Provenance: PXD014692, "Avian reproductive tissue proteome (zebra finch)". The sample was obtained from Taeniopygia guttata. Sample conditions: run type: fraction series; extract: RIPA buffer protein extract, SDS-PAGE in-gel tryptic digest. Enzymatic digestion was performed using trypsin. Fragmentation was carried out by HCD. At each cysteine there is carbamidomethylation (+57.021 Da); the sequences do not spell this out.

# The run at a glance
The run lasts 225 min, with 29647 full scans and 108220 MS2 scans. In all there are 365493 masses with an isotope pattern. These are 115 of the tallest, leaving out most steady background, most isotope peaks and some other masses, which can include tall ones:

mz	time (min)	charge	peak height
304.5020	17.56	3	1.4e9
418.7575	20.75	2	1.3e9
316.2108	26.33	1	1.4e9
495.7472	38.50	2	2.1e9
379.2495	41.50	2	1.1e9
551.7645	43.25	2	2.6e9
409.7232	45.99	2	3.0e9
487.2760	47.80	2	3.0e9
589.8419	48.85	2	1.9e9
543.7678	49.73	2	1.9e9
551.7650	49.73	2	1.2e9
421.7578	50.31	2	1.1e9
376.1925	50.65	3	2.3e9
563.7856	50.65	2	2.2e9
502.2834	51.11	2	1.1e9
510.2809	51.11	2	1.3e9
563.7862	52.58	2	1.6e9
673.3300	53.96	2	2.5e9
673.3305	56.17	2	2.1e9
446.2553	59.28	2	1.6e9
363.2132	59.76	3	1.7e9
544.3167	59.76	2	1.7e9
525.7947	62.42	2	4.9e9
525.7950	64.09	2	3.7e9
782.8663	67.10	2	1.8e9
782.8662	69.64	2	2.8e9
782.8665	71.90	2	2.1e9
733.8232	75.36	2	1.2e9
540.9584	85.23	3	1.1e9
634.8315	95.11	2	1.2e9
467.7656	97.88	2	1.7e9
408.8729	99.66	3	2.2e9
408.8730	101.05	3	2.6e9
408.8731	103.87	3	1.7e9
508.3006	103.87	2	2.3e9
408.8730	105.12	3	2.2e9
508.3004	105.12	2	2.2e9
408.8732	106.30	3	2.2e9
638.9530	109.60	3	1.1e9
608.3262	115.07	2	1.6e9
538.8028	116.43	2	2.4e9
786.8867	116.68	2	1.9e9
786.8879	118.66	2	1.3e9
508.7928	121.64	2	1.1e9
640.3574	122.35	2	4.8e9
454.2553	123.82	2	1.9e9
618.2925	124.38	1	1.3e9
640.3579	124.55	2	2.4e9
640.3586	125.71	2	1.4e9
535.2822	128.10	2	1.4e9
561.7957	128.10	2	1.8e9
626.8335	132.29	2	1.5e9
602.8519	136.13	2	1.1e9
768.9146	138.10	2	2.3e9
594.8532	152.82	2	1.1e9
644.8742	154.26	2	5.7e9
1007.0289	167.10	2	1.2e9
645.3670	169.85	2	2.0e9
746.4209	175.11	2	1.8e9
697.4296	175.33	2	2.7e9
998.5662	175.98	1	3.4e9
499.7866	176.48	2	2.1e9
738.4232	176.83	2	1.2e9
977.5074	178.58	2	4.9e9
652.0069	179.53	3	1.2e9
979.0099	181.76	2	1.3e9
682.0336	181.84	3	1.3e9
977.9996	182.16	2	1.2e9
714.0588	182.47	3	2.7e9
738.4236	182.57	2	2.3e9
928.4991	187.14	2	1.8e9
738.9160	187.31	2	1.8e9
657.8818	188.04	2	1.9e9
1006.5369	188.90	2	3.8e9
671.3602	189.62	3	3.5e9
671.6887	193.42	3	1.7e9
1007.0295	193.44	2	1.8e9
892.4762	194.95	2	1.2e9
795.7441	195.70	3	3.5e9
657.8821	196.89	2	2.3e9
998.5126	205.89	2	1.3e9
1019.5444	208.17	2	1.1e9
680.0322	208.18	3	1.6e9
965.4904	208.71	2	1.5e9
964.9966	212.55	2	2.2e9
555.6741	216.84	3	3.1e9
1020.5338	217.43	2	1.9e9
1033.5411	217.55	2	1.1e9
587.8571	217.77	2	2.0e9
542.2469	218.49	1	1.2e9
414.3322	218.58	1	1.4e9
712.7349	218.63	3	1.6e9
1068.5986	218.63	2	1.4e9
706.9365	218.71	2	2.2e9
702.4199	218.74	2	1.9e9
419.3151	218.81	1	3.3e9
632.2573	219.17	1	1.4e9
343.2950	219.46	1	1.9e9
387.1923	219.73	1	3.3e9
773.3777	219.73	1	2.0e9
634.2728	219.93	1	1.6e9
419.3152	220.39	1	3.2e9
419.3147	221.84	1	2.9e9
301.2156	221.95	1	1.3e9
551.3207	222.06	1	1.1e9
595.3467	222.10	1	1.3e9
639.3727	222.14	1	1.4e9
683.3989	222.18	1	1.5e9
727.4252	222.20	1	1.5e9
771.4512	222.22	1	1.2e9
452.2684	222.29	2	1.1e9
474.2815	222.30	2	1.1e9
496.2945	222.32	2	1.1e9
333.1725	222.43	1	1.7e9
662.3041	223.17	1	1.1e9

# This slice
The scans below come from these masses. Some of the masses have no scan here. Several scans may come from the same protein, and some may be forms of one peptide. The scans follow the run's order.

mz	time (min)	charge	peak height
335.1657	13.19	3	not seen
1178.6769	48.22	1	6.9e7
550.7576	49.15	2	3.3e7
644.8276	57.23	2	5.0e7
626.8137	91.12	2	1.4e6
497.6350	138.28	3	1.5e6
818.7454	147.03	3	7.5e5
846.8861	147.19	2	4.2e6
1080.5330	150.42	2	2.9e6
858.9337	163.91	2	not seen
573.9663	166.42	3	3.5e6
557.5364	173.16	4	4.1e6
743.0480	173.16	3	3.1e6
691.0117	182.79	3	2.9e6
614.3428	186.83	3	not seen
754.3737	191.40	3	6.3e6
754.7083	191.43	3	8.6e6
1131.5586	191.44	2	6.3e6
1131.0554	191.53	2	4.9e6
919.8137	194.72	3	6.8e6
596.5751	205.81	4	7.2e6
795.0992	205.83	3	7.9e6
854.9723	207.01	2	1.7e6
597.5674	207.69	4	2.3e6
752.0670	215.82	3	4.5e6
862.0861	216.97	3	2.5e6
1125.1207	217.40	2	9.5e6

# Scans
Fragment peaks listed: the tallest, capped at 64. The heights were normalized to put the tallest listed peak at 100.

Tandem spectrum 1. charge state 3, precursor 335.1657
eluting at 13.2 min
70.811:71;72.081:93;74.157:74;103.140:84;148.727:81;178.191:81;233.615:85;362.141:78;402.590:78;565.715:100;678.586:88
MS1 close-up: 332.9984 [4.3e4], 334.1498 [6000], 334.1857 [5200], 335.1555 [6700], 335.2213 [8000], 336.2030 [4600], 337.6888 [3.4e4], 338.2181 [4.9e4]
Potential peptides: unassigned

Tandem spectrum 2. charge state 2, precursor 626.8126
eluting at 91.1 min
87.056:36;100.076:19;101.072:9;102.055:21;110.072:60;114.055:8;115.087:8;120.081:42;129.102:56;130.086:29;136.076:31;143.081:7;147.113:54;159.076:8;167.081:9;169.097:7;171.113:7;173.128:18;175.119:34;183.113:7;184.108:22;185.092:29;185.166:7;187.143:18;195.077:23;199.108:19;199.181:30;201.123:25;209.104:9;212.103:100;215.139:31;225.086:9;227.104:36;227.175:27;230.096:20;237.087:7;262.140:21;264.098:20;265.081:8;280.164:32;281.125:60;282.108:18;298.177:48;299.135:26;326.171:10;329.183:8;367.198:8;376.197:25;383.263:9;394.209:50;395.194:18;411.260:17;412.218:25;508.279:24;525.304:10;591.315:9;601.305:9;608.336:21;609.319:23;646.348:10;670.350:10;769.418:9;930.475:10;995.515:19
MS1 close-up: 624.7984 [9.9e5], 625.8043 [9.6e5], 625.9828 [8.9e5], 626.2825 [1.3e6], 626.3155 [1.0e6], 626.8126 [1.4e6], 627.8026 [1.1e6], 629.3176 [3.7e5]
Potential peptides: no confident match

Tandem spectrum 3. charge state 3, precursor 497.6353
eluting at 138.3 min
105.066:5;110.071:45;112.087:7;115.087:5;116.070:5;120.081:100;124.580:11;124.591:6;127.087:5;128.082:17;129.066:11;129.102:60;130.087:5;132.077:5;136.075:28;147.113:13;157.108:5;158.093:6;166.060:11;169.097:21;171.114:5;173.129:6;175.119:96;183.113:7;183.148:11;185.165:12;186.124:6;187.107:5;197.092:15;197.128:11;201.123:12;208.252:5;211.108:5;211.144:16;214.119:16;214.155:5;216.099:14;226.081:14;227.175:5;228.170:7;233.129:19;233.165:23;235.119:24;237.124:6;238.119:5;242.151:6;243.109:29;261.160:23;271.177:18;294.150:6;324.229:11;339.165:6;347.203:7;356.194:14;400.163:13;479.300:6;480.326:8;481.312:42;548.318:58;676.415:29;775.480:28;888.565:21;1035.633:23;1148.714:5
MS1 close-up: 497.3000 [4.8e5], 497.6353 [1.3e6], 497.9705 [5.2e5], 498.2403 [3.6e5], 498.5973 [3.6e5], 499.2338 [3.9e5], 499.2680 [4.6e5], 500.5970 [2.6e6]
Potential peptides:
* VNQLFLVKPYLR as its M+1 isotope 0.99
Source protein: Clathrin heavy chain (CLTCL1, A0A674GN64)
Fragment annotation:
105.066:5 [?];110.071:45 [?];112.087:7 [immonium R-NH3];115.087:5 [?];116.070:5 [?];120.081:100 [immonium F];124.580:11 [?];124.591:6 [?];127.087:5 [?];128.082:17 [?];129.066:11 [?];129.102:60 [?];130.087:5 [?];132.077:5 [?];136.075:28 [immonium Y];147.113:13 [?];157.108:5 [y1-H2O];158.093:6 [y1-NH3];166.060:11 [?];169.097:21 [?];171.114:5 [?];173.129:6 [?];175.119:96 [y1];183.113:7 [?];183.148:11 [?];185.165:12 [?];186.124:6 [a2];187.107:5 [?];197.092:15 [b2-NH3];197.128:11 [?];201.123:12 [?];208.252:5 [?];211.108:5 [?];211.144:16 [?];214.119:16 [b2];214.155:5 [int. QL-CO];216.099:14 [?];226.081:14 [?];227.175:5 [?];228.170:7 [int. VK];233.129:19 [?];233.165:23 [int. LF-CO];235.119:24 [?];237.124:6 [?];238.119:5 [?];242.151:6 [int. QL];243.109:29 [int. NQ];261.160:23 [int. LF];271.177:18 [y2-NH3];294.150:6 [?];324.229:11 [?];339.165:6 [?];347.203:7 [?];356.194:14 [int. NQL];400.163:13 [?];479.300:6 [?];480.326:8 [?];481.312:42 [?];548.318:58 [y4];676.415:29 [y5];775.480:28 [y6];888.565:21 [y7];1035.633:23 [y8];1148.714:5 [y9]

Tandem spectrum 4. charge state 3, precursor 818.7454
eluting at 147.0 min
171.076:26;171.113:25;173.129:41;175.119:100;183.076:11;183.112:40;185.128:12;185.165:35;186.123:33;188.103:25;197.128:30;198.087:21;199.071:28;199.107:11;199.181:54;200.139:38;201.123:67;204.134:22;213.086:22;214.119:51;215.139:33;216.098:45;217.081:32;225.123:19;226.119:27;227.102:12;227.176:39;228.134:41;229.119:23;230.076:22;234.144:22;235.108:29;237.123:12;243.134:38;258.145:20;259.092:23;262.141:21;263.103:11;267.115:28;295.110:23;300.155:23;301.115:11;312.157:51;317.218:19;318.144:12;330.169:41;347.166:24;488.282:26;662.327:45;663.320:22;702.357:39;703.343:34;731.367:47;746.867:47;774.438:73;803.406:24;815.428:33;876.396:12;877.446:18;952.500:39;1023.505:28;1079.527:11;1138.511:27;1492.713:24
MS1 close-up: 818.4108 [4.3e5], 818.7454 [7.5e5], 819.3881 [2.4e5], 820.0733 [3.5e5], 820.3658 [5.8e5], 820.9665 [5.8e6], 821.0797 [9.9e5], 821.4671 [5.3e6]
Potential peptides:
* LSELEEFISGPNNAHIQQVGDR as its M+1 isotope 0.90
Source protein: Clathrin heavy chain (CLTCL1, A0A674GN64)
Fragment annotation:
171.076:26 [?];171.113:25 [?];173.129:41 [a2];175.119:100 [y1];183.076:11 [?];183.112:40 [b2-H2O];185.128:12 [?];185.165:35 [?];186.123:33 [?];188.103:25 [?];197.128:30 [?];198.087:21 [?];199.071:28 [?];199.107:11 [?];199.181:54 [?];200.139:38 [?];201.123:67 [b2];204.134:22 [?];213.086:22 [?];214.119:51 [?];215.139:33 [?];216.098:45 [?];217.081:32 [?];225.123:19 [?];226.119:27 [?];227.102:12 [?];227.176:39 [?];228.134:41 [?];229.119:23 [?];230.076:22 [?];234.144:22 [?];235.108:29 [?];237.123:12 [?];243.134:38 [?];258.145:20 [int. ISG];259.092:23 [?];262.141:21 [?];263.103:11 [?];267.115:28 [?];295.110:23 [?];300.155:23 [?];301.115:11 [?];312.157:51 [b3-H2O];317.218:19 [?];318.144:12 [?];330.169:41 [b3];347.166:24 [y3];488.282:26 [?];662.327:45 [?];663.320:22 [?];702.357:39 [y6];703.343:34 [y13 2+];731.367:47 [?];746.867:47 [y14 2+];774.438:73 [?];803.406:24 [y15 2+];815.428:33 [y7];876.396:12 [?];877.446:18 [?];952.500:39 [y8];1023.505:28 [?];1079.527:11 [?];1138.511:27 [?];1492.713:24 [y14]

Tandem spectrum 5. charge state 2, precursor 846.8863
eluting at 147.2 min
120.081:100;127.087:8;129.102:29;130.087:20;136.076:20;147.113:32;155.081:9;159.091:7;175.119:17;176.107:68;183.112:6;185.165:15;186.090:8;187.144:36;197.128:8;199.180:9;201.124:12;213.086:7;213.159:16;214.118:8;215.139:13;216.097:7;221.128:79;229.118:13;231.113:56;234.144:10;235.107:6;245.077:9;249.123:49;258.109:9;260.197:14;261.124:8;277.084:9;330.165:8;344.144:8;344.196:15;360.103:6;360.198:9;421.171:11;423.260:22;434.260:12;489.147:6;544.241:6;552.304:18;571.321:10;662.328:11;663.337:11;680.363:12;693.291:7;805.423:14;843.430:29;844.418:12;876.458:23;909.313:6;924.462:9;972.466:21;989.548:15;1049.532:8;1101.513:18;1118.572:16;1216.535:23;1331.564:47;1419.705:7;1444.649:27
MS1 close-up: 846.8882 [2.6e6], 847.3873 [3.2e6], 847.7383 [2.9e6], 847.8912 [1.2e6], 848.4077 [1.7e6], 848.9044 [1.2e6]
Potential peptides:
* FTLDDEEYQEYLK 0.75
Fragment annotation:
120.081:100 [immonium F];127.087:8 [?];129.102:29 [y1-H2O];130.087:20 [y1-NH3];136.076:20 [immonium Y];147.113:32 [y1];155.081:9 [?];159.091:7 [?];175.119:17 [?];176.107:68 [?];183.112:6 [?];185.165:15 [?];186.090:8 [?];187.144:36 [int. TL-CO];197.128:8 [int. TL-H2O];199.180:9 [?];201.124:12 [int. LD-CO];213.086:7 [?];213.159:16 [?];214.118:8 [?];215.139:13 [int. TL];216.097:7 [?];221.128:79 [a2];229.118:13 [int. LD];231.113:56 [b2-H2O];234.144:10 [?];235.107:6 [?];245.077:9 [int. DE];249.123:49 [b2];258.109:9 [int. QE];260.197:14 [y2];261.124:8 [?];277.084:9 [?];330.165:8 [int. TLD];344.144:8 [int. LDD];344.196:15 [b3-H2O];360.103:6 [int. DDE];360.198:9 [?];421.171:11 [int. EYQ];423.260:22 [y3];434.260:12 [?];489.147:6 [int. DDEE];544.241:6 [?];552.304:18 [y4];571.321:10 [?];662.328:11 [?];663.337:11 [y5-NH3];680.363:12 [y5];693.291:7 [?];805.423:14 [?];843.430:29 [y6];844.418:12 [?];876.458:23 [?];909.313:6 [?];924.462:9 [?];972.466:21 [y7];989.548:15 [?];1049.532:8 [?];1101.513:18 [y8];1118.572:16 [?];1216.535:23 [y9];1331.564:47 [y10];1419.705:7 [?];1444.649:27 [y11]

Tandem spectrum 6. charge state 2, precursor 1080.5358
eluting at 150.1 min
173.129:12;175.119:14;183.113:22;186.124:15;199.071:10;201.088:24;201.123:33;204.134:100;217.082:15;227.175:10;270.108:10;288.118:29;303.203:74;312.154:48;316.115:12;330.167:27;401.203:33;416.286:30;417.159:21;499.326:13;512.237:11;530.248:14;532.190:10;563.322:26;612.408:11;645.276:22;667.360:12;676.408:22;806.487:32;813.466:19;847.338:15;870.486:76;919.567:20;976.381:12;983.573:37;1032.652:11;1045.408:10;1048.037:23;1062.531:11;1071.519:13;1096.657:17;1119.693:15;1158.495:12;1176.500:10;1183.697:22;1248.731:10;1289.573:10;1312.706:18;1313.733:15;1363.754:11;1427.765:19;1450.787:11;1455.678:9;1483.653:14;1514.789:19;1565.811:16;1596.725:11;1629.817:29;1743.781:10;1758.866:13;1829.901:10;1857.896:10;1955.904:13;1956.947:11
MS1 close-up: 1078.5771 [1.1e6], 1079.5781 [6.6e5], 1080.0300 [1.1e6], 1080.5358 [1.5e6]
Potential peptides: unidentified

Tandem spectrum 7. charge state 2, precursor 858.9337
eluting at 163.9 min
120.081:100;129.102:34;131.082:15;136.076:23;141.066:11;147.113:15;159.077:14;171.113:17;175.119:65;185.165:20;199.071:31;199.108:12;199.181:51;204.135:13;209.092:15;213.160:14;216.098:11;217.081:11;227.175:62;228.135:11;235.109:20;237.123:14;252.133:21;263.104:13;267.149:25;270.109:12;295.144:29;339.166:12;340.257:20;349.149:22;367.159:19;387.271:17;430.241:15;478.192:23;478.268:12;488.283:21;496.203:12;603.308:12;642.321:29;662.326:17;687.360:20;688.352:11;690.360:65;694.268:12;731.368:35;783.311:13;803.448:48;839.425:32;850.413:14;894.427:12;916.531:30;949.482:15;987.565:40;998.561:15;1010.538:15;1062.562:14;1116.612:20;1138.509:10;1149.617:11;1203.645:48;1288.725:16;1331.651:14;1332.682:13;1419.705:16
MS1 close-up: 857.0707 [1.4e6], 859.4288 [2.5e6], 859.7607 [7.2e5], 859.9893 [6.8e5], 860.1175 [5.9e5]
Potential peptides:
* EPASESEALLGMDLVR 0.90
Source protein: Secernin 1 (SCRN1, A0A674GPP2)
Fragment annotation:
120.081:100 [?];129.102:34 [?];131.082:15 [?];136.076:23 [?];141.066:11 [?];147.113:15 [?];159.077:14 [?];171.113:17 [?];175.119:65 [y1];185.165:20 [?];199.071:31 [?];199.108:12 [a2];199.181:51 [?];204.135:13 [?];209.092:15 [b2-H2O];213.160:14 [?];216.098:11 [?];217.081:11 [?];227.175:62 [?];228.135:11 [?];235.109:20 [?];237.123:14 [?];252.133:21 [?];263.104:13 [?];267.149:25 [?];270.109:12 [?];295.144:29 [?];339.166:12 [?];340.257:20 [?];349.149:22 [?];367.159:19 [b4-H2O];387.271:17 [y3];430.241:15 [?];478.192:23 [?];478.268:12 [?];488.283:21 [?];496.203:12 [b5-H2O];603.308:12 [?];642.321:29 [?];662.326:17 [?];687.360:20 [?];688.352:11 [?];690.360:65 [y6];694.268:12 [?];731.368:35 [?];783.311:13 [b8-H2O];803.448:48 [y7];839.425:32 [?];850.413:14 [precursor-NH3 2+];894.427:12 [?];916.531:30 [y8];949.482:15 [?];987.565:40 [y9];998.561:15 [?];1010.538:15 [?];1062.562:14 [?];1116.612:20 [y10];1138.509:10 [?];1149.617:11 [?];1203.645:48 [y11];1288.725:16 [?];1331.651:14 [?];1332.682:13 [y12];1419.705:16 [y13]

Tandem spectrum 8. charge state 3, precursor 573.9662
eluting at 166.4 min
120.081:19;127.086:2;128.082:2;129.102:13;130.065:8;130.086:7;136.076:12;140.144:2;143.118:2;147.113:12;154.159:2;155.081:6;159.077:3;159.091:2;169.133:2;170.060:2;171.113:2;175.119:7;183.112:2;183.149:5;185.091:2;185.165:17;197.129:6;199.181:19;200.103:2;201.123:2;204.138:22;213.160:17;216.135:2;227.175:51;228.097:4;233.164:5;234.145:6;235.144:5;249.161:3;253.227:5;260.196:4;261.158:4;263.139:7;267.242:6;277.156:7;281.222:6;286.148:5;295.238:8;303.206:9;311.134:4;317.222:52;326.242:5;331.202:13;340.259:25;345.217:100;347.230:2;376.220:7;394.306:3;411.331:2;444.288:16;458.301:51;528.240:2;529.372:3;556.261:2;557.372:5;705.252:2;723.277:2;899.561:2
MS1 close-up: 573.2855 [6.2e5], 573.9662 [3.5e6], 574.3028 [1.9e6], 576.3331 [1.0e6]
Potential peptides: none found

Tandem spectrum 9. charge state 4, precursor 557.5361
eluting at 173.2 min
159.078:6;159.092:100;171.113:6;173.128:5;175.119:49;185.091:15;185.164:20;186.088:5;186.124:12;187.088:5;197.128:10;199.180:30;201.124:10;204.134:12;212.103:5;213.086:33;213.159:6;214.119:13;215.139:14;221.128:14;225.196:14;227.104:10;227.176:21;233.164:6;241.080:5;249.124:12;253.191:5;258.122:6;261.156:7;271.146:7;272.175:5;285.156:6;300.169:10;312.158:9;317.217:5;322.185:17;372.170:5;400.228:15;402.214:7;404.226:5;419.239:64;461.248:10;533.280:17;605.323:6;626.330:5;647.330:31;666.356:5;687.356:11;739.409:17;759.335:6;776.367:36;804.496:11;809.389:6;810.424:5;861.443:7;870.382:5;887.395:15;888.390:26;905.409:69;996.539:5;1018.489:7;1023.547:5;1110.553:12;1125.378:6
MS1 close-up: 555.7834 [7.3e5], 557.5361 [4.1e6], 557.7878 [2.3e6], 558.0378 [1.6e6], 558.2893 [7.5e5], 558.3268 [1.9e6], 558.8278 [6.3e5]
Potential peptides:
* RKDPELWANVLEENNPFR 0.99
Source protein: Clathrin heavy chain (CLTCL1, A0A674GN64)
Fragment annotation:
159.078:6 [?];159.092:100 [immonium W];171.113:6 [?];173.128:5 [?];175.119:49 [y1];185.091:15 [int. DP-CO];185.164:20 [int. VL-CO];186.088:5 [int. AN];186.124:12 [int. NV-CO];187.088:5 [?];197.128:10 [?];199.180:30 [?];201.124:10 [?];204.134:12 [?];212.103:5 [int. NP];213.086:33 [int. DP];213.159:6 [int. VL];214.119:13 [int. NV];215.139:14 [?];221.128:14 [?];225.196:14 [?];227.104:10 [int. PE];227.176:21 [?];233.164:6 [?];241.080:5 [?];249.124:12 [?];253.191:5 [?];258.122:6 [int. WA];261.156:7 [?];271.146:7 [?];272.175:5 [int. LW-CO];285.156:6 [int. ANV];300.169:10 [int. LW];312.158:9 [?];317.217:5 [?];322.185:17 [y2];372.170:5 [?];400.228:15 [b3];402.214:7 [y3-NH3];404.226:5 [?];419.239:64 [y3];461.248:10 [?];533.280:17 [y4];605.323:6 [b10 2+];626.330:5 [b5];647.330:31 [y5];666.356:5 [?];687.356:11 [?];739.409:17 [b6];759.335:6 [y6-NH3];776.367:36 [y6];804.496:11 [?];809.389:6 [?];810.424:5 [?];861.443:7 [?];870.382:5 [?];887.395:15 [y7-H2O];888.390:26 [y7-NH3];905.409:69 [y7];996.539:5 [b8];1018.489:7 [y8];1023.547:5 [?];1110.553:12 [b9];1125.378:6 [?]

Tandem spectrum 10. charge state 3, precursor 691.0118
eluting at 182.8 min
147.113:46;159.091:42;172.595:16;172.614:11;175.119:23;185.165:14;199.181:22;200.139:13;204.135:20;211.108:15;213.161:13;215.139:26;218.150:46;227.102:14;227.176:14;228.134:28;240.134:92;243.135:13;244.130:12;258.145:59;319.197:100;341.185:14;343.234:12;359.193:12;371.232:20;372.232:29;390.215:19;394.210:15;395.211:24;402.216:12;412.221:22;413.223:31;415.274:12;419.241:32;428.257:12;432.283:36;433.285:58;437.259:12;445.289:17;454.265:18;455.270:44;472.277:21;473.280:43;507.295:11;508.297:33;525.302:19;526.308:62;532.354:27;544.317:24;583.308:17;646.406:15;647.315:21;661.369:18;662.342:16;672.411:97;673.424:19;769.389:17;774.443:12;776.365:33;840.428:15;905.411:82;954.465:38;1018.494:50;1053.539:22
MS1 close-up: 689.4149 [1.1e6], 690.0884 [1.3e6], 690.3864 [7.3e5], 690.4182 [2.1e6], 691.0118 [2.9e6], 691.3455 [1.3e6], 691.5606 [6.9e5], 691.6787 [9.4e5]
Compared with scan 9, the neutral mass is about 156.10 Da lighter. The peaks in common include scan 9's y1, y3, y5, y6, y7 and y8. Moved by the same mass: that scan's b3 to 244.130 (b2 here), b6 to 583.308 (b5 here), b8 to 840.428 (b7 here), b9 to 954.465 (b8 here).
Potential peptides:
* KDPELWANVLEENNPFR 0.99
Source protein: Clathrin heavy chain (CLTCL1, A0A674GN64)
Fragment annotation:
147.113:46 [?];159.091:42 [immonium W];172.595:16 [?];172.614:11 [?];175.119:23 [y1];185.165:14 [?];199.181:22 [?];200.139:13 [?];204.135:20 [?];211.108:15 [?];213.161:13 [?];215.139:26 [?];218.150:46 [?];227.102:14 [b2-NH3];227.176:14 [?];228.134:28 [?];240.134:92 [?];243.135:13 [?];244.130:12 [b2];258.145:59 [?];319.197:100 [?];341.185:14 [b3];343.234:12 [?];359.193:12 [?];371.232:20 [?];372.232:29 [?];390.215:19 [?];394.210:15 [?];395.211:24 [?];402.216:12 [y3-NH3];412.221:22 [?];413.223:31 [?];415.274:12 [?];419.241:32 [y3];428.257:12 [?];432.283:36 [?];433.285:58 [?];437.259:12 [?];445.289:17 [?];454.265:18 [?];455.270:44 [?];472.277:21 [?];473.280:43 [?];507.295:11 [?];508.297:33 [?];525.302:19 [?];526.308:62 [?];532.354:27 [?];544.317:24 [?];583.308:17 [b5];646.406:15 [?];647.315:21 [y5];661.369:18 [?];662.342:16 [?];672.411:97 [?];673.424:19 [?];769.389:17 [b6];774.443:12 [?];776.365:33 [y6];840.428:15 [b7];905.411:82 [y7];954.465:38 [b8];1018.494:50 [y8];1053.539:22 [b9]

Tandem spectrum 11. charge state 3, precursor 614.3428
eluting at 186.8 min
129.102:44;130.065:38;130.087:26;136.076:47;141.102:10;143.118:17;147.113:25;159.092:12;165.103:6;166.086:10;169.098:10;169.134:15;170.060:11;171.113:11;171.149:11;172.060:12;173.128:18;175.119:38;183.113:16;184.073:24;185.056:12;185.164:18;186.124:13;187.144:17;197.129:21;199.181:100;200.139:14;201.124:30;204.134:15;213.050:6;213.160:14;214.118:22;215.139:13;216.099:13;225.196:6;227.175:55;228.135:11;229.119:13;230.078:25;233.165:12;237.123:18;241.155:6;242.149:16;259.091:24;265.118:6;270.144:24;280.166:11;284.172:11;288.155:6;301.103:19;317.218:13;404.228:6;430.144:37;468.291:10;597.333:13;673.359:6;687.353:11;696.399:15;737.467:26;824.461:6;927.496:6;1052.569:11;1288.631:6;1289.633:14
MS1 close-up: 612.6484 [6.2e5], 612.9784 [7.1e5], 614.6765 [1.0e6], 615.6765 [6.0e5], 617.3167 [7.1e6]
Potential peptides:
* LLSSLFQDLQVEALHK 0.99
Source protein: UBR-type domain-containing protein (A0A674HBW8)
Fragment annotation:
129.102:44 [y1-H2O];130.065:38 [?];130.087:26 [y1-NH3];136.076:47 [?];141.102:10 [?];143.118:17 [?];147.113:25 [y1];159.092:12 [?];165.103:6 [?];166.086:10 [?];169.098:10 [?];169.134:15 [?];170.060:11 [?];171.113:11 [?];171.149:11 [?];172.060:12 [?];173.128:18 [?];175.119:38 [?];183.113:16 [?];184.073:24 [?];185.056:12 [?];185.164:18 [?];186.124:13 [?];187.144:17 [?];197.129:21 [?];199.181:100 [a2];200.139:14 [?];201.124:30 [?];204.134:15 [?];213.050:6 [?];213.160:14 [?];214.118:22 [?];215.139:13 [?];216.099:13 [?];225.196:6 [?];227.175:55 [b2];228.135:11 [?];229.119:13 [?];230.078:25 [?];233.165:12 [?];237.123:18 [?];241.155:6 [?];242.149:16 [?];259.091:24 [?];265.118:6 [?];270.144:24 [int. LSS-H2O];280.166:11 [?];284.172:11 [y2];288.155:6 [int. LSS];301.103:19 [?];317.218:13 [?];404.228:6 [?];430.144:37 [?];468.291:10 [y4];597.333:13 [y5];673.359:6 [?];687.353:11 [?];696.399:15 [y6];737.467:26 [?];824.461:6 [y7];927.496:6 [?];1052.569:11 [y9];1288.631:6 [?];1289.633:14 [?]

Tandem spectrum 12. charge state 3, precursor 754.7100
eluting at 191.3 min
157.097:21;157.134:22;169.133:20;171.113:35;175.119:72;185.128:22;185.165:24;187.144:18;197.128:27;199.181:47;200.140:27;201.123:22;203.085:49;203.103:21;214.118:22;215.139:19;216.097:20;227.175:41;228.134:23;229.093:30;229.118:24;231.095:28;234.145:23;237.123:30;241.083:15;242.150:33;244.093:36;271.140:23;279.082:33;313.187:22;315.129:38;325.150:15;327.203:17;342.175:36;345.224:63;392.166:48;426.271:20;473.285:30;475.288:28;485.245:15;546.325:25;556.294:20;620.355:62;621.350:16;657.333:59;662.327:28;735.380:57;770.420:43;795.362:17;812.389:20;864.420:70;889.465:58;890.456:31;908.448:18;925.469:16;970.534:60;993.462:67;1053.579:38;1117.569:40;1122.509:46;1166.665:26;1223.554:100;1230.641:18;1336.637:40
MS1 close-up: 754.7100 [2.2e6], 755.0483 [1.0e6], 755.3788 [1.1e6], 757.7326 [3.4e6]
Potential peptides:
* GVNEALNNLLTEEEDFQGLR as its M+1 isotope 0.98
Source protein: Clathrin heavy chain (CLTCL1, A0A674GN64)
Fragment annotation:
157.097:21 [b2];157.134:22 [?];169.133:20 [?];171.113:35 [?];175.119:72 [y1];185.128:22 [?];185.165:24 [?];187.144:18 [?];197.128:27 [?];199.181:47 [?];200.140:27 [?];201.123:22 [?];203.085:49 [?];203.103:21 [?];214.118:22 [?];215.139:19 [?];216.097:20 [?];227.175:41 [?];228.134:23 [?];229.093:30 [?];229.118:24 [?];231.095:28 [?];234.145:23 [?];237.123:30 [?];241.083:15 [?];242.150:33 [?];244.093:36 [?];271.140:23 [b3];279.082:33 [?];313.187:22 [?];315.129:38 [int. NEA];325.150:15 [?];327.203:17 [?];342.175:36 [int. LNN];345.224:63 [y3];392.166:48 [?];426.271:20 [?];473.285:30 [y4];475.288:28 [?];485.245:15 [?];546.325:25 [?];556.294:20 [?];620.355:62 [y5];621.350:16 [?];657.333:59 [?];662.327:28 [?];735.380:57 [y6];770.420:43 [?];795.362:17 [b8-NH3];812.389:20 [b8];864.420:70 [y7];889.465:58 [?];890.456:31 [?];908.448:18 [b9-NH3];925.469:16 [b9];970.534:60 [?];993.462:67 [y8];1053.579:38 [?];1117.569:40 [?];1122.509:46 [y9];1166.665:26 [?];1223.554:100 [y10];1230.641:18 [?];1336.637:40 [y11]

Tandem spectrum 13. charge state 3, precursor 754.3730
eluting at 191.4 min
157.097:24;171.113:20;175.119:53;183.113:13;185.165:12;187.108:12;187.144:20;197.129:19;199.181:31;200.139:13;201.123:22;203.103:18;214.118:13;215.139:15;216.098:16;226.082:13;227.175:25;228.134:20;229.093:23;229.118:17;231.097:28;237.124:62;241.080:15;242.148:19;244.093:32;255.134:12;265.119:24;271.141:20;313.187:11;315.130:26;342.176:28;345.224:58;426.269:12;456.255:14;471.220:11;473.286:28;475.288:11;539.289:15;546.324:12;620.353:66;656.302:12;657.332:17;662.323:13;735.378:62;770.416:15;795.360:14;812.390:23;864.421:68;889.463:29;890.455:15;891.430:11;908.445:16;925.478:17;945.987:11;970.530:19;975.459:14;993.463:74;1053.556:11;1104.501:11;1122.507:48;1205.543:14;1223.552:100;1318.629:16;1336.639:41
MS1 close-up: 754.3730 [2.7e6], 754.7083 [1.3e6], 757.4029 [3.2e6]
Potential peptides:
* GVNEALNNLLTEEEDFQGLR 0.99
Source protein: Clathrin heavy chain (CLTCL1, A0A674GN64)
Fragment annotation:
157.097:24 [b2];171.113:20 [int. GL];175.119:53 [y1];183.113:13 [?];185.165:12 [?];187.108:12 [?];187.144:20 [int. LT-CO];197.129:19 [int. LT-H2O];199.181:31 [int. LL-CO];200.139:13 [int. LN-CO];201.123:22 [?];203.103:18 [int. TE-CO];214.118:13 [int. VN];215.139:15 [int. LT];216.098:16 [int. NE-CO];226.082:13 [int. NE-H2O];227.175:25 [int. LL];228.134:20 [int. LN];229.093:23 [int. NN];229.118:17 [?];231.097:28 [int. TE];237.124:62 [?];241.080:15 [?];242.148:19 [?];244.093:32 [int. NE];255.134:12 [?];265.119:24 [?];271.141:20 [b3];313.187:11 [?];315.130:26 [int. NEA];342.176:28 [int. LNN];345.224:58 [y3];426.269:12 [?];456.255:14 [y4-NH3];471.220:11 [b5];473.286:28 [y4];475.288:11 [?];539.289:15 [?];546.324:12 [?];620.353:66 [y5];656.302:12 [?];657.332:17 [?];662.323:13 [?];735.378:62 [y6];770.416:15 [?];795.360:14 [b8-NH3];812.390:23 [b8];864.421:68 [y7];889.463:29 [?];890.455:15 [?];891.430:11 [?];908.445:16 [b9-NH3];925.478:17 [b9];945.987:11 [?];970.530:19 [?];975.459:14 [y8-H2O];993.463:74 [y8];1053.556:11 [?];1104.501:11 [y9-H2O];1122.507:48 [y9];1205.543:14 [y10-H2O];1223.552:100 [y10];1318.629:16 [y11-H2O];1336.639:41 [y11]

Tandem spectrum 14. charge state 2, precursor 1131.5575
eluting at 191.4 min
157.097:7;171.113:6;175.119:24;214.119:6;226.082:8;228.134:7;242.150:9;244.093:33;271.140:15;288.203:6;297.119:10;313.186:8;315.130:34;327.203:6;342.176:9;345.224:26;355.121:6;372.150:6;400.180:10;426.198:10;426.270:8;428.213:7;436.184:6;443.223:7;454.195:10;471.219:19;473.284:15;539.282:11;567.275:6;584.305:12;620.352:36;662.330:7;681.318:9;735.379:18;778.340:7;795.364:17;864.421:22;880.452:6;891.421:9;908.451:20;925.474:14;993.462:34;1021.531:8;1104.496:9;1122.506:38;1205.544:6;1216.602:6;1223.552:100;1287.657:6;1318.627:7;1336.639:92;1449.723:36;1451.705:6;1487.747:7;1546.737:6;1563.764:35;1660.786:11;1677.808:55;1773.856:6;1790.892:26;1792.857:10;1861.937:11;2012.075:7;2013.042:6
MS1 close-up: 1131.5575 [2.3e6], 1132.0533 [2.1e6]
Potential peptides:
* GVNEALNNLLTEEEDFQGLR as its M+1 isotope 0.99
Source protein: Clathrin heavy chain (CLTCL1, A0A674GN64)
Fragment annotation:
157.097:7 [b2];171.113:6 [int. GL];175.119:24 [y1];214.119:6 [int. VN];226.082:8 [int. NE-H2O];228.134:7 [int. LN];242.150:9 [?];244.093:33 [int. NE];271.140:15 [b3];288.203:6 [y2];297.119:10 [int. NEA-H2O];313.186:8 [?];315.130:34 [int. NEA];327.203:6 [?];342.176:9 [int. LNN];345.224:26 [y3];355.121:6 [?];372.150:6 [?];400.180:10 [b4];426.198:10 [?];426.270:8 [?];428.213:7 [int. NEAL];436.184:6 [?];443.223:7 [a5];454.195:10 [b5-NH3];471.219:19 [b5];473.284:15 [y4];539.282:11 [?];567.275:6 [b6-NH3];584.305:12 [b6];620.352:36 [y5];662.330:7 [?];681.318:9 [b7-NH3];735.379:18 [y6];778.340:7 [?];795.364:17 [b8-NH3];864.421:22 [y7];880.452:6 [?];891.421:9 [?];908.451:20 [b9-NH3];925.474:14 [b9];993.462:34 [y8];1021.531:8 [b10-NH3];1104.496:9 [y9-H2O];1122.506:38 [y9];1205.544:6 [y10-H2O];1216.602:6 [?];1223.552:100 [y10];1287.657:6 [?];1318.627:7 [y11-H2O];1336.639:92 [y11];1449.723:36 [y12];1451.705:6 [?];1487.747:7 [?];1546.737:6 [y13-NH3];1563.764:35 [y13];1660.786:11 [y14-NH3];1677.808:55 [y14];1773.856:6 [y15-NH3];1790.892:26 [y15];1792.857:10 [?];1861.937:11 [y16];2012.075:7 [?];2013.042:6 [?]

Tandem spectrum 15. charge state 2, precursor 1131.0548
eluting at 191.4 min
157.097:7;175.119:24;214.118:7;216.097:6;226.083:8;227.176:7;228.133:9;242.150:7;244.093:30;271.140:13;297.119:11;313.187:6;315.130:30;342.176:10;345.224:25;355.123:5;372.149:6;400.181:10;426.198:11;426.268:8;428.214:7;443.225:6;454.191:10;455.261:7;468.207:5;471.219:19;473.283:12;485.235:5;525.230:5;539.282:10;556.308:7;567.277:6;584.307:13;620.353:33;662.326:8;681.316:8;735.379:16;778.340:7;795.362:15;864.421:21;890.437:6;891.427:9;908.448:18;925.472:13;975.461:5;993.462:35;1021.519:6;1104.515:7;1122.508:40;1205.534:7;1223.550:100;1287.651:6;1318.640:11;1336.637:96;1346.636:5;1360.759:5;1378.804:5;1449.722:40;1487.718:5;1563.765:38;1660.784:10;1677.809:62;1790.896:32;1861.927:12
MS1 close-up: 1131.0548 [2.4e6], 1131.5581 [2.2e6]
Same neutral mass as scan 13, in a different charge state and at about the same time. Shared peaks include scan 13's y4, y5, y6, y7, y8, y9, y10 and y11.
Potential peptides:
* GVNEALNNLLTEEEDFQGLR 0.99
Source protein: Clathrin heavy chain (CLTCL1, A0A674GN64)
Fragment annotation:
157.097:7 [b2];175.119:24 [y1];214.118:7 [int. VN];216.097:6 [int. NE-CO];226.083:8 [int. NE-H2O];227.176:7 [int. LL];228.133:9 [int. LN];242.150:7 [?];244.093:30 [int. NE];271.140:13 [b3];297.119:11 [int. NEA-H2O];313.187:6 [?];315.130:30 [int. NEA];342.176:10 [int. LNN];345.224:25 [y3];355.123:5 [?];372.149:6 [?];400.181:10 [b4];426.198:11 [?];426.268:8 [?];428.214:7 [int. NEAL];443.225:6 [a5];454.191:10 [b5-NH3];455.261:7 [int. LNNL];468.207:5 [?];471.219:19 [b5];473.283:12 [y4];485.235:5 [?];525.230:5 [?];539.282:10 [?];556.308:7 [a6];567.277:6 [b6-NH3];584.307:13 [b6];620.353:33 [y5];662.326:8 [?];681.316:8 [b7-NH3];735.379:16 [y6];778.340:7 [?];795.362:15 [b8-NH3];864.421:21 [y7];890.437:6 [?];891.427:9 [?];908.448:18 [b9-NH3];925.472:13 [b9];975.461:5 [y8-H2O];993.462:35 [y8];1021.519:6 [?];1104.515:7 [?];1122.508:40 [y9];1205.534:7 [y10-H2O];1223.550:100 [y10];1287.651:6 [?];1318.640:11 [y11-H2O];1336.637:96 [y11];1346.636:5 [?];1360.759:5 [?];1378.804:5 [?];1449.722:40 [y12];1487.718:5 [?];1563.765:38 [y13];1660.784:10 [y14-NH3];1677.809:62 [y14];1790.896:32 [y15];1861.927:12 [y16]

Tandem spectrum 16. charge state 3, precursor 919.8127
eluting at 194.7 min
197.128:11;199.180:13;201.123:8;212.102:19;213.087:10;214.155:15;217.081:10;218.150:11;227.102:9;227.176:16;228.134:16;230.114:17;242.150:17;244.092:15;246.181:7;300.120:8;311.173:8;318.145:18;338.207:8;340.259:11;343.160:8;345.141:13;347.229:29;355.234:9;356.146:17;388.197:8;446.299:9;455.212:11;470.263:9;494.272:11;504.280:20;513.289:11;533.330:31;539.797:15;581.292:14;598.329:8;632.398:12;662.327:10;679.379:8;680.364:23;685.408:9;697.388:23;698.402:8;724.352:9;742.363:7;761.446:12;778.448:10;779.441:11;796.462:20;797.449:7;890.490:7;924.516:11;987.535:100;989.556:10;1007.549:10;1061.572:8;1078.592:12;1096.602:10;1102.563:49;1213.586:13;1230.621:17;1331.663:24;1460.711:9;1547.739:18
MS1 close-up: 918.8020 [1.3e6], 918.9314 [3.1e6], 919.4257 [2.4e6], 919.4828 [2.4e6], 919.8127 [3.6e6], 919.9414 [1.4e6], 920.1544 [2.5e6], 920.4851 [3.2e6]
Potential peptides:
* QLIDQVVQTALSETQDPEEVSVTVK as its M+1 isotope 0.99
Source protein: Clathrin heavy chain (CLTCL1, A0A674GN64)
Fragment annotation:
197.128:11 [?];199.180:13 [int. LI-CO];201.123:8 [int. LS];212.102:19 [int. QT-H2O];213.087:10 [int. DP];214.155:15 [a2];217.081:10 [int. SE];218.150:11 [?];227.102:9 [int. PE];227.176:16 [int. LI];228.134:16 [int. QV];230.114:17 [int. QT];242.150:17 [b2];244.092:15 [int. DQ];246.181:7 [y2];300.120:8 [?];311.173:8 [?];318.145:18 [?];338.207:8 [b3-NH3];340.259:11 [?];343.160:8 [int. DQV];345.141:13 [int. TQD];347.229:29 [y3];355.234:9 [b3];356.146:17 [int. PEE];388.197:8 [?];446.299:9 [y4];455.212:11 [int. PEEV];470.263:9 [b4];494.272:11 [y9 2+];504.280:20 [?];513.289:11 [?];533.330:31 [y5];539.797:15 [?];581.292:14 [b5-NH3];598.329:8 [?];632.398:12 [y6];662.327:10 [?];679.379:8 [b6-H2O];680.364:23 [b6-NH3];685.408:9 [?];697.388:23 [b6];698.402:8 [?];724.352:9 [?];742.363:7 [?];761.446:12 [y7];778.448:10 [b7-H2O];779.441:11 [?];796.462:20 [b7];797.449:7 [?];890.490:7 [y8];924.516:11 [b8];987.535:100 [y9];989.556:10 [?];1007.549:10 [b9-H2O];1061.572:8 [?];1078.592:12 [b10-H2O];1096.602:10 [b10];1102.563:49 [y10];1213.586:13 [y11-NH3];1230.621:17 [y11];1331.663:24 [y12];1460.711:9 [y13];1547.739:18 [y14]

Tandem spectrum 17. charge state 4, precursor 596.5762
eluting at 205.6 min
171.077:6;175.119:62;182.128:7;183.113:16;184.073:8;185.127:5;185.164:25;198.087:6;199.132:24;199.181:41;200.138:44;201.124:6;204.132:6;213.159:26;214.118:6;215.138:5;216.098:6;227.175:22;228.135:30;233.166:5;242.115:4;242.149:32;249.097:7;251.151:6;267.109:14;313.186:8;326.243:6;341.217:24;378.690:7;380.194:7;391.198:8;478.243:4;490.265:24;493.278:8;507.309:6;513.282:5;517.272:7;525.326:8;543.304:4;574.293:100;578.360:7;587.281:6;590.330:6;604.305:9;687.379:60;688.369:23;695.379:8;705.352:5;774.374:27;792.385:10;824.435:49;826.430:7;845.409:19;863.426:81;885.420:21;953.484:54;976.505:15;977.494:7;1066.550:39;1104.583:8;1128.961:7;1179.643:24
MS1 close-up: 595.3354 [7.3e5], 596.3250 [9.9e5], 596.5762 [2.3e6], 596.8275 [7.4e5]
Potential peptides:
* KFDVNTSAIQVLIEHIGNLDR as its M+1 isotope 0.99
Source protein: Clathrin heavy chain (CLTCL1, A0A674GN64)
Fragment annotation:
171.077:6 [?];175.119:62 [y1];182.128:7 [?];183.113:16 [?];184.073:8 [?];185.127:5 [int. AI];185.164:25 [int. VL-CO];198.087:6 [int. NT-H2O];199.132:24 [?];199.181:41 [int. LI-CO];200.138:44 [int. QV-CO];201.124:6 [?];204.132:6 [?];213.159:26 [int. VL];214.118:6 [int. VN];215.138:5 [?];216.098:6 [int. NT];227.175:22 [int. LI];228.135:30 [int. QV];233.166:5 [?];242.115:4 [?];242.149:32 [int. IQ];249.097:7 [int. EH-H2O];251.151:6 [int. HI];267.109:14 [int. EH];313.186:8 [int. AIQ];326.243:6 [int. VLI];341.217:24 [int. IQV];378.690:7 [?];380.194:7 [int. IEH];391.198:8 [b3];478.243:4 [?];490.265:24 [b4];493.278:8 [int. LIEH];507.309:6 [?];513.282:5 [?];517.272:7 [y4];525.326:8 [?];543.304:4 [?];574.293:100 [y5];578.360:7 [?];587.281:6 [b5-NH3];590.330:6 [y10 2+];604.305:9 [b5];687.379:60 [y6];688.369:23 [?];695.379:8 [y12-NH3 2+];705.352:5 [b6];774.374:27 [b7-H2O];792.385:10 [b7];824.435:49 [y7];826.430:7 [?];845.409:19 [b8-H2O];863.426:81 [b8];885.420:21 [?];953.484:54 [y8];976.505:15 [b9];977.494:7 [?];1066.550:39 [y9];1104.583:8 [b10];1128.961:7 [?];1179.643:24 [y10]

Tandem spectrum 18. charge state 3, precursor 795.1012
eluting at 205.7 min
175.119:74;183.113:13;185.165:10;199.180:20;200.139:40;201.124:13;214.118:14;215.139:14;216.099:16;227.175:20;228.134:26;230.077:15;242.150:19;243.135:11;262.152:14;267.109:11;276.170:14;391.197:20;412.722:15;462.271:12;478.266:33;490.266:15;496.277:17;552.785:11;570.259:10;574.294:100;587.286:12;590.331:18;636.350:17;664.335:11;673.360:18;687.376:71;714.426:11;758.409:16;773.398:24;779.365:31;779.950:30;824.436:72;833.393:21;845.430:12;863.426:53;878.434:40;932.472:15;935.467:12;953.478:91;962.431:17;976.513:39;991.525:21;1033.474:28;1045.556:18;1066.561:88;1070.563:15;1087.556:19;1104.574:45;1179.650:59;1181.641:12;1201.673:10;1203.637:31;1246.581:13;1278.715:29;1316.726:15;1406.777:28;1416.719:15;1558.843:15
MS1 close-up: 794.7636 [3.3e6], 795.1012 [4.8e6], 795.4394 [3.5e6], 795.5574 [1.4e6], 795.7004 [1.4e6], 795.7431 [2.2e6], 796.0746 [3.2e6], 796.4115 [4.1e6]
Potential peptides:
* KFDVNTSAIQVLIEHIGNLDR as its M+1 isotope 0.99
Source protein: Clathrin heavy chain (CLTCL1, A0A674GN64)
Fragment annotation:
175.119:74 [y1];183.113:13 [?];185.165:10 [?];199.180:20 [int. LI-CO];200.139:40 [int. QV-CO];201.124:13 [?];214.118:14 [int. VN];215.139:14 [int. IE-CO];216.099:16 [int. NT];227.175:20 [int. LI];228.134:26 [int. QV];230.077:15 [?];242.150:19 [int. IQ];243.135:11 [int. IE];262.152:14 [?];267.109:11 [int. EH];276.170:14 [b2];391.197:20 [b3];412.722:15 [y7 2+];462.271:12 [a4];478.266:33 [?];490.266:15 [b4];496.277:17 [?];552.785:11 [b10 2+];570.259:10 [?];574.294:100 [y5];587.286:12 [b5-NH3];590.331:18 [y10 2+];636.350:17 [?];664.335:11 [?];673.360:18 [?];687.376:71 [y6];714.426:11 [?];758.409:16 [?];773.398:24 [?];779.365:31 [?];779.950:30 [?];824.436:72 [y7];833.393:21 [?];845.430:12 [?];863.426:53 [b8];878.434:40 [?];932.472:15 [?];935.467:12 [y8-H2O];953.478:91 [y8];962.431:17 [?];976.513:39 [b9];991.525:21 [?];1033.474:28 [?];1045.556:18 [y19-NH3 2+];1066.561:88 [y9];1070.563:15 [?];1087.556:19 [?];1104.574:45 [b10];1179.650:59 [y10];1181.641:12 [?];1201.673:10 [?];1203.637:31 [b11];1246.581:13 [?];1278.715:29 [y11];1316.726:15 [b12];1406.777:28 [y12];1416.719:15 [?];1558.843:15 [b14]

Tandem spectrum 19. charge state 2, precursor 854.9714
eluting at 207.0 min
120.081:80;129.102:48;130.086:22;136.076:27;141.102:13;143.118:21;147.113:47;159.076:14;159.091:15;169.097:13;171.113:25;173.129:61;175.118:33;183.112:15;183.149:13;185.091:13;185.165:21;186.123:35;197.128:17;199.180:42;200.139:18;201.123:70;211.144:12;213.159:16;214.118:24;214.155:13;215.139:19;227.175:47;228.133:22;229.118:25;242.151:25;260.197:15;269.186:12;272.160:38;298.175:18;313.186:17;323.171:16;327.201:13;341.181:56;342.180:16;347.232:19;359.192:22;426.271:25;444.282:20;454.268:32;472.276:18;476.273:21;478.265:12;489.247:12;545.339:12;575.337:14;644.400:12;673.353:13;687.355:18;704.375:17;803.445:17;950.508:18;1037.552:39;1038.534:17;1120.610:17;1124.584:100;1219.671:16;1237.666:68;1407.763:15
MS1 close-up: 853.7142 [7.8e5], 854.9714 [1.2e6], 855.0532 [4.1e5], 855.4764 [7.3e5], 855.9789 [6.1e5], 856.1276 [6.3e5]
Potential peptides:
* SLTGLLSSFVEVESIK 0.99
Source protein: UBR-type domain-containing protein (A0A674HBW8)
Fragment annotation:
120.081:80 [immonium F];129.102:48 [y1-H2O];130.086:22 [y1-NH3];136.076:27 [?];141.102:13 [?];143.118:21 [int. GL-CO];147.113:47 [y1];159.076:14 [int. TG];159.091:15 [?];169.097:13 [?];171.113:25 [int. GL];173.129:61 [a2];175.118:33 [?];183.112:15 [b2-H2O];183.149:13 [?];185.091:13 [?];185.165:21 [?];186.123:35 [?];197.128:17 [int. LT-H2O];199.180:42 [int. LL-CO];200.139:18 [?];201.123:70 [b2];211.144:12 [?];213.159:16 [?];214.118:24 [?];214.155:13 [?];215.139:19 [int. LT];227.175:47 [int. LL];228.133:22 [?];229.118:25 [int. VE];242.151:25 [?];260.197:15 [y2];269.186:12 [?];272.160:38 [int. LTG];298.175:18 [?];313.186:17 [?];323.171:16 [?];327.201:13 [?];341.181:56 [b4-H2O];342.180:16 [?];347.232:19 [y3];359.192:22 [b4];426.271:25 [?];444.282:20 [a5];454.268:32 [b5-H2O];472.276:18 [b5];476.273:21 [y4];478.265:12 [?];489.247:12 [?];545.339:12 [?];575.337:14 [y5];644.400:12 [?];673.353:13 [?];687.355:18 [y6-NH3];704.375:17 [y6];803.445:17 [y7];950.508:18 [y8];1037.552:39 [y9];1038.534:17 [?];1120.610:17 [?];1124.584:100 [y10];1219.671:16 [y11-H2O];1237.666:68 [y11];1407.763:15 [y13]

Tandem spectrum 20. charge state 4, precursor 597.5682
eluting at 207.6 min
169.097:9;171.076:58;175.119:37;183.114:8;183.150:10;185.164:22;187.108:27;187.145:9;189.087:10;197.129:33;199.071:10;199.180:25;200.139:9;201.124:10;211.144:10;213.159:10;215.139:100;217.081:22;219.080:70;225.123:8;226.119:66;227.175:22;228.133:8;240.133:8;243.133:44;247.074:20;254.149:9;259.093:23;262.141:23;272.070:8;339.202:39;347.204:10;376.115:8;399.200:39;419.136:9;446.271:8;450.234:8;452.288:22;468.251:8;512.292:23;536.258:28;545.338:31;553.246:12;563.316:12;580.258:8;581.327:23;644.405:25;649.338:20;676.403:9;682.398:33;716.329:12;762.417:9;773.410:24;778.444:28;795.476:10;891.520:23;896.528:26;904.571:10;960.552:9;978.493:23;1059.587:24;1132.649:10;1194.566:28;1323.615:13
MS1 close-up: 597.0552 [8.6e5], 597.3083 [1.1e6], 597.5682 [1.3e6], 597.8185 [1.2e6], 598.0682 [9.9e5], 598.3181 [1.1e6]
Potential peptides:
* ELPQLLASVIESESEILHHDK 0.99
Source protein: UBR-type domain-containing protein (A0A674HBW8)
Fragment annotation:
169.097:9 [?];171.076:58 [?];175.119:37 [?];183.114:8 [?];183.150:10 [?];185.164:22 [?];187.108:27 [?];187.145:9 [?];189.087:10 [?];197.129:33 [?];199.071:10 [?];199.180:25 [?];200.139:9 [?];201.124:10 [?];211.144:10 [?];213.159:10 [?];215.139:100 [a2];217.081:22 [?];219.080:70 [?];225.123:8 [b2-H2O];226.119:66 [?];227.175:22 [?];228.133:8 [?];240.133:8 [?];243.133:44 [b2];247.074:20 [?];254.149:9 [?];259.093:23 [?];262.141:23 [y2];272.070:8 [?];339.202:39 [int. LPQ];347.204:10 [?];376.115:8 [?];399.200:39 [y3];419.136:9 [?];446.271:8 [?];450.234:8 [b4-H2O];452.288:22 [int. LPQL];468.251:8 [b4];512.292:23 [?];536.258:28 [y4];545.338:31 [?];553.246:12 [?];563.316:12 [b5-H2O];580.258:8 [?];581.327:23 [b5];644.405:25 [?];649.338:20 [y5];676.403:9 [b6-H2O];682.398:33 [?];716.329:12 [?];762.417:9 [y6];773.410:24 [?];778.444:28 [?];795.476:10 [?];891.520:23 [?];896.528:26 [?];904.571:10 [?];960.552:9 [?];978.493:23 [y8];1059.587:24 [?];1132.649:10 [?];1194.566:28 [y10];1323.615:13 [y11]

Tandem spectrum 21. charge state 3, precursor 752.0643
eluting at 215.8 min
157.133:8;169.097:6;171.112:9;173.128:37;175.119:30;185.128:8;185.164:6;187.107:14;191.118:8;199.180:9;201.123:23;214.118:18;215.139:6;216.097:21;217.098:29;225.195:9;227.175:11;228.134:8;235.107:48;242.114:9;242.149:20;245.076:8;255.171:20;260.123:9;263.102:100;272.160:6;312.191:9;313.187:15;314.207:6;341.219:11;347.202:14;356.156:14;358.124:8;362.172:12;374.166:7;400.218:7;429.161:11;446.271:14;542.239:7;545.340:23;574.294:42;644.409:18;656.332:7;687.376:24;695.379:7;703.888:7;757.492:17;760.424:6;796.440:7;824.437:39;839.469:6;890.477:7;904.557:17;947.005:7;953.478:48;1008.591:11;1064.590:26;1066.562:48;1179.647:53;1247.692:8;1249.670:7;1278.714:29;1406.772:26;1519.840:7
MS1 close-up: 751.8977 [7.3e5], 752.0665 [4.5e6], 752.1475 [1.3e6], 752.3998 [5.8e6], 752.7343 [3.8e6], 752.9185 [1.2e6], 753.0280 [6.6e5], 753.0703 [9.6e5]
Potential peptides:
* FDVNTSAIQVLIEHIGNLDR 0.99
Source protein: Clathrin heavy chain (CLTCL1, A0A674GN64)
Fragment annotation:
157.133:8 [int. AI-CO];169.097:6 [?];171.112:9 [int. IG];173.128:37 [?];175.119:30 [y1];185.128:8 [int. AI];185.164:6 [?];187.107:14 [?];191.118:8 [?];199.180:9 [int. LI-CO];201.123:23 [?];214.118:18 [int. VN];215.139:6 [?];216.097:21 [int. NT];217.098:29 [?];225.195:9 [?];227.175:11 [int. LI];228.134:8 [int. QV];235.107:48 [a2];242.114:9 [int. TSA-H2O];242.149:20 [int. IQ];245.076:8 [?];255.171:20 [?];260.123:9 [int. TSA];263.102:100 [b2];272.160:6 [int. SAI];312.191:9 [?];313.187:15 [int. AIQ];314.207:6 [?];341.219:11 [int. IQV];347.202:14 [?];356.156:14 [?];358.124:8 [?];362.172:12 [b3];374.166:7 [int. NTSA];400.218:7 [int. SAIQ];429.161:11 [?];446.271:14 [?];542.239:7 [?];545.340:23 [?];574.294:42 [y5];644.409:18 [?];656.332:7 [?];687.376:24 [y6];695.379:7 [y12-NH3 2+];703.888:7 [y12 2+];757.492:17 [?];760.424:6 [?];796.440:7 [?];824.437:39 [y7];839.469:6 [y15 2+];890.477:7 [?];904.557:17 [?];947.005:7 [y17 2+];953.478:48 [y8];1008.591:11 [?];1064.590:26 [?];1066.562:48 [y9];1179.647:53 [y10];1247.692:8 [?];1249.670:7 [?];1278.714:29 [y11];1406.772:26 [y12];1519.840:7 [?]

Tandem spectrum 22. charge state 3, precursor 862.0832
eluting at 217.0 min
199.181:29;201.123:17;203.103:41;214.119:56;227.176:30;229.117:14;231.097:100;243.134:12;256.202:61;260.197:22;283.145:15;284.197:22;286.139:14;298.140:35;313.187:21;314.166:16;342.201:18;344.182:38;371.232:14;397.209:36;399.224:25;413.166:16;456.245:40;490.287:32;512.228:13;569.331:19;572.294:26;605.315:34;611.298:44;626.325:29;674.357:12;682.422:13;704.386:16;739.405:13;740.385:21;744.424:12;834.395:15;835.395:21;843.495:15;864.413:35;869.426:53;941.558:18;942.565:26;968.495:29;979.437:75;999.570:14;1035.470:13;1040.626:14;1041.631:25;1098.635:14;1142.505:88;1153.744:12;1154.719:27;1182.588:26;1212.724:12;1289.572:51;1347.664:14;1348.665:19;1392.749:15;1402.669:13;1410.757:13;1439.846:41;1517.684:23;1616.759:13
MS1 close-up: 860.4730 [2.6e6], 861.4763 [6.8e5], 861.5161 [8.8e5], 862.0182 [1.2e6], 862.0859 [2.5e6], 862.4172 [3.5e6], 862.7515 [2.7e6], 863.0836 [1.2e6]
Potential peptides:
* TEILDPAEVVDLFYDCVDTELK 0.99
Source protein: Secernin 1 (SCRN1, A0A674GPP2)
Fragment annotation:
199.181:29 [int. IL-CO];201.123:17 [int. LD-CO];203.103:41 [a2];214.119:56 [?];227.176:30 [int. IL];229.117:14 [int. LD];231.097:100 [b2];243.134:12 [int. EI];256.202:61 [?];260.197:22 [y2];283.145:15 [?];284.197:22 [?];286.139:14 [?];298.140:35 [int. PAE];313.187:21 [?];314.166:16 [?];342.201:18 [int. ILD];344.182:38 [b3];371.232:14 [y3-H2O];397.209:36 [int. LDPA];399.224:25 [int. AEVV];413.166:16 [int. DPAE];456.245:40 [?];490.287:32 [y4];512.228:13 [?];569.331:19 [?];572.294:26 [b5];605.315:34 [y5];611.298:44 [?];626.325:29 [?];674.357:12 [?];682.422:13 [?];704.386:16 [y6];739.405:13 [?];740.385:21 [b7];744.424:12 [?];834.395:15 [?];835.395:21 [?];843.495:15 [?];864.413:35 [y7];869.426:53 [b8];941.558:18 [?];942.565:26 [?];968.495:29 [b9];979.437:75 [y8];999.570:14 [?];1035.470:13 [?];1040.626:14 [?];1041.631:25 [?];1098.635:14 [?];1142.505:88 [y9];1153.744:12 [?];1154.719:27 [?];1182.588:26 [b11];1212.724:12 [?];1289.572:51 [y10];1347.664:14 [?];1348.665:19 [?];1392.749:15 [?];1402.669:13 [y11];1410.757:13 [?];1439.846:41 [?];1517.684:23 [y12];1616.759:13 [y13]

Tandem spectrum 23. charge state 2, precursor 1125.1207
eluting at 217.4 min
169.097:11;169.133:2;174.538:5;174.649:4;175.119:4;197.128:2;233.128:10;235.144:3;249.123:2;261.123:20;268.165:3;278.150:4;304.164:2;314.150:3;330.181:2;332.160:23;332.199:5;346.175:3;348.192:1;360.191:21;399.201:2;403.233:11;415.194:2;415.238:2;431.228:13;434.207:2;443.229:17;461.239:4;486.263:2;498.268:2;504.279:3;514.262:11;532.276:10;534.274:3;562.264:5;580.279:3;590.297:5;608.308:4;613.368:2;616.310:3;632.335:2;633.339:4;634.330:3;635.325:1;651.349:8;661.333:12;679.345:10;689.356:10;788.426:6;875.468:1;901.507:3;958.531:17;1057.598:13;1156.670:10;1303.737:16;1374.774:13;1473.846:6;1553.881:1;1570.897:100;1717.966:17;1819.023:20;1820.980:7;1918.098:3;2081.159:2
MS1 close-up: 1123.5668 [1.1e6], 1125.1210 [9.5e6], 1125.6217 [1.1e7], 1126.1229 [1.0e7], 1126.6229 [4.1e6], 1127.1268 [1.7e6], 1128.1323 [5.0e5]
Potential peptides:
* APYVTFPVAFVVGLVGSQLER 0.98
Source protein: Small integral membrane protein 12 (SMIM12, A0A674GHC4)
Fragment annotation:
169.097:11 [b2];169.133:2 [int. PV-CO];174.538:5 [?];174.649:4 [?];175.119:4 [y1];197.128:2 [int. PV];233.128:10 [int. PY-CO];235.144:3 [?];249.123:2 [int. TF];261.123:20 [int. PY];268.165:3 [int. PVA];278.150:4 [?];304.164:2 [y2];314.150:3 [b3-H2O];330.181:2 [int. VTF-H2O];332.160:23 [b3];332.199:5 [?];346.175:3 [int. TFP];348.192:1 [int. VTF];360.191:21 [int. PYV];399.201:2 [?];403.233:11 [a4];415.194:2 [?];415.238:2 [?];431.228:13 [b4];434.207:2 [?];443.229:17 [?];461.239:4 [int. PYVT];486.263:2 [?];498.268:2 [?];504.279:3 [a5];514.262:11 [b5-H2O];532.276:10 [b5];534.274:3 [?];562.264:5 [?];580.279:3 [?];590.297:5 [?];608.308:4 [int. PYVTF];613.368:2 [int. PVAFVV];616.310:3 [?];632.335:2 [y5];633.339:4 [?];634.330:3 [?];635.325:1 [?];651.349:8 [a6];661.333:12 [b6-H2O];679.345:10 [b6];689.356:10 [y6];788.426:6 [y7];875.468:1 [b8];901.507:3 [y8];958.531:17 [y9];1057.598:13 [y10];1156.670:10 [y11];1303.737:16 [y12];1374.774:13 [y13];1473.846:6 [y14];1553.881:1 [y15-NH3];1570.897:100 [y15];1717.966:17 [y16];1819.023:20 [y17];1820.980:7 [?];1918.098:3 [?];2081.159:2 [y19]

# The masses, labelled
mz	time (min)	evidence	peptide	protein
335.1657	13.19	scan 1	unknown	-
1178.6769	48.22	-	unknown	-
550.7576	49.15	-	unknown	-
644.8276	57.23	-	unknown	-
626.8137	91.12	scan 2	unknown	-
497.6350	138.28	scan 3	VNQLFLVKPYLR as its M+1 isotope	CLTCL1
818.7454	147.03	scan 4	LSELEEFISGPNNAHIQQVGDR as its M+1 isotope	CLTCL1
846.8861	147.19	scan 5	FTLDDEEYQEYLK (uncertain)	-
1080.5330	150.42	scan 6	unknown	-
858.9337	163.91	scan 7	EPASESEALLGMDLVR	SCRN1
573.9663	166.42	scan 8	unknown	-
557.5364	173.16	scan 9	RKDPELWANVLEENNPFR	CLTCL1
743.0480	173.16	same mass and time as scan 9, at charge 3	RKDPELWANVLEENNPFR	CLTCL1
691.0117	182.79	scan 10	KDPELWANVLEENNPFR	CLTCL1
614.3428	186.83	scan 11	LLSSLFQDLQVEALHK	UBR-type domain-containing protein (A0A674HBW8)
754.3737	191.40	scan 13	GVNEALNNLLTEEEDFQGLR	CLTCL1
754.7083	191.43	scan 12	GVNEALNNLLTEEEDFQGLR as its M+1 isotope	CLTCL1
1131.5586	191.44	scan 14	GVNEALNNLLTEEEDFQGLR as its M+1 isotope	CLTCL1
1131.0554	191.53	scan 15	GVNEALNNLLTEEEDFQGLR	CLTCL1
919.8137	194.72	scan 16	QLIDQVVQTALSETQDPEEVSVTVK as its M+1 isotope	CLTCL1
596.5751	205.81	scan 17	KFDVNTSAIQVLIEHIGNLDR as its M+1 isotope	CLTCL1
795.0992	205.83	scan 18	KFDVNTSAIQVLIEHIGNLDR as its M+1 isotope	CLTCL1
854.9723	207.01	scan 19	SLTGLLSSFVEVESIK	UBR-type domain-containing protein (A0A674HBW8)
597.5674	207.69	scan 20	ELPQLLASVIESESEILHHDK	UBR-type domain-containing protein (A0A674HBW8)
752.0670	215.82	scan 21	FDVNTSAIQVLIEHIGNLDR	CLTCL1
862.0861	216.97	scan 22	TEILDPAEVVDLFYDCVDTELK	SCRN1
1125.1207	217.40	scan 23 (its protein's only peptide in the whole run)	APYVTFPVAFVVGLVGSQLER	SMIM12 (rests on one peptide)

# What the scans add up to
- Scans 3, 4, 9, 10, 12, 13, 14, 15, 16, 17, 18 and 21: 8 peptides of Clathrin heavy chain (CLTCL1, A0A674GN64). These scans cover residues 950-967, 969-993, 1074-1094, 1183-1204, 1442-1453 and 1462-1481 of its 1679 residues.
- Scans 7 and 22: 2 peptides of Secernin 1 (SCRN1, A0A674GPP2). These scans cover residues 129-144 and 420-441 of its 444 residues.
- Scans 11, 19 and 20: 3 peptides of UBR-type domain-containing protein (A0A674HBW8). These scans cover residues 41-61, 476-491 and 4214-4229 of its 5144 residues.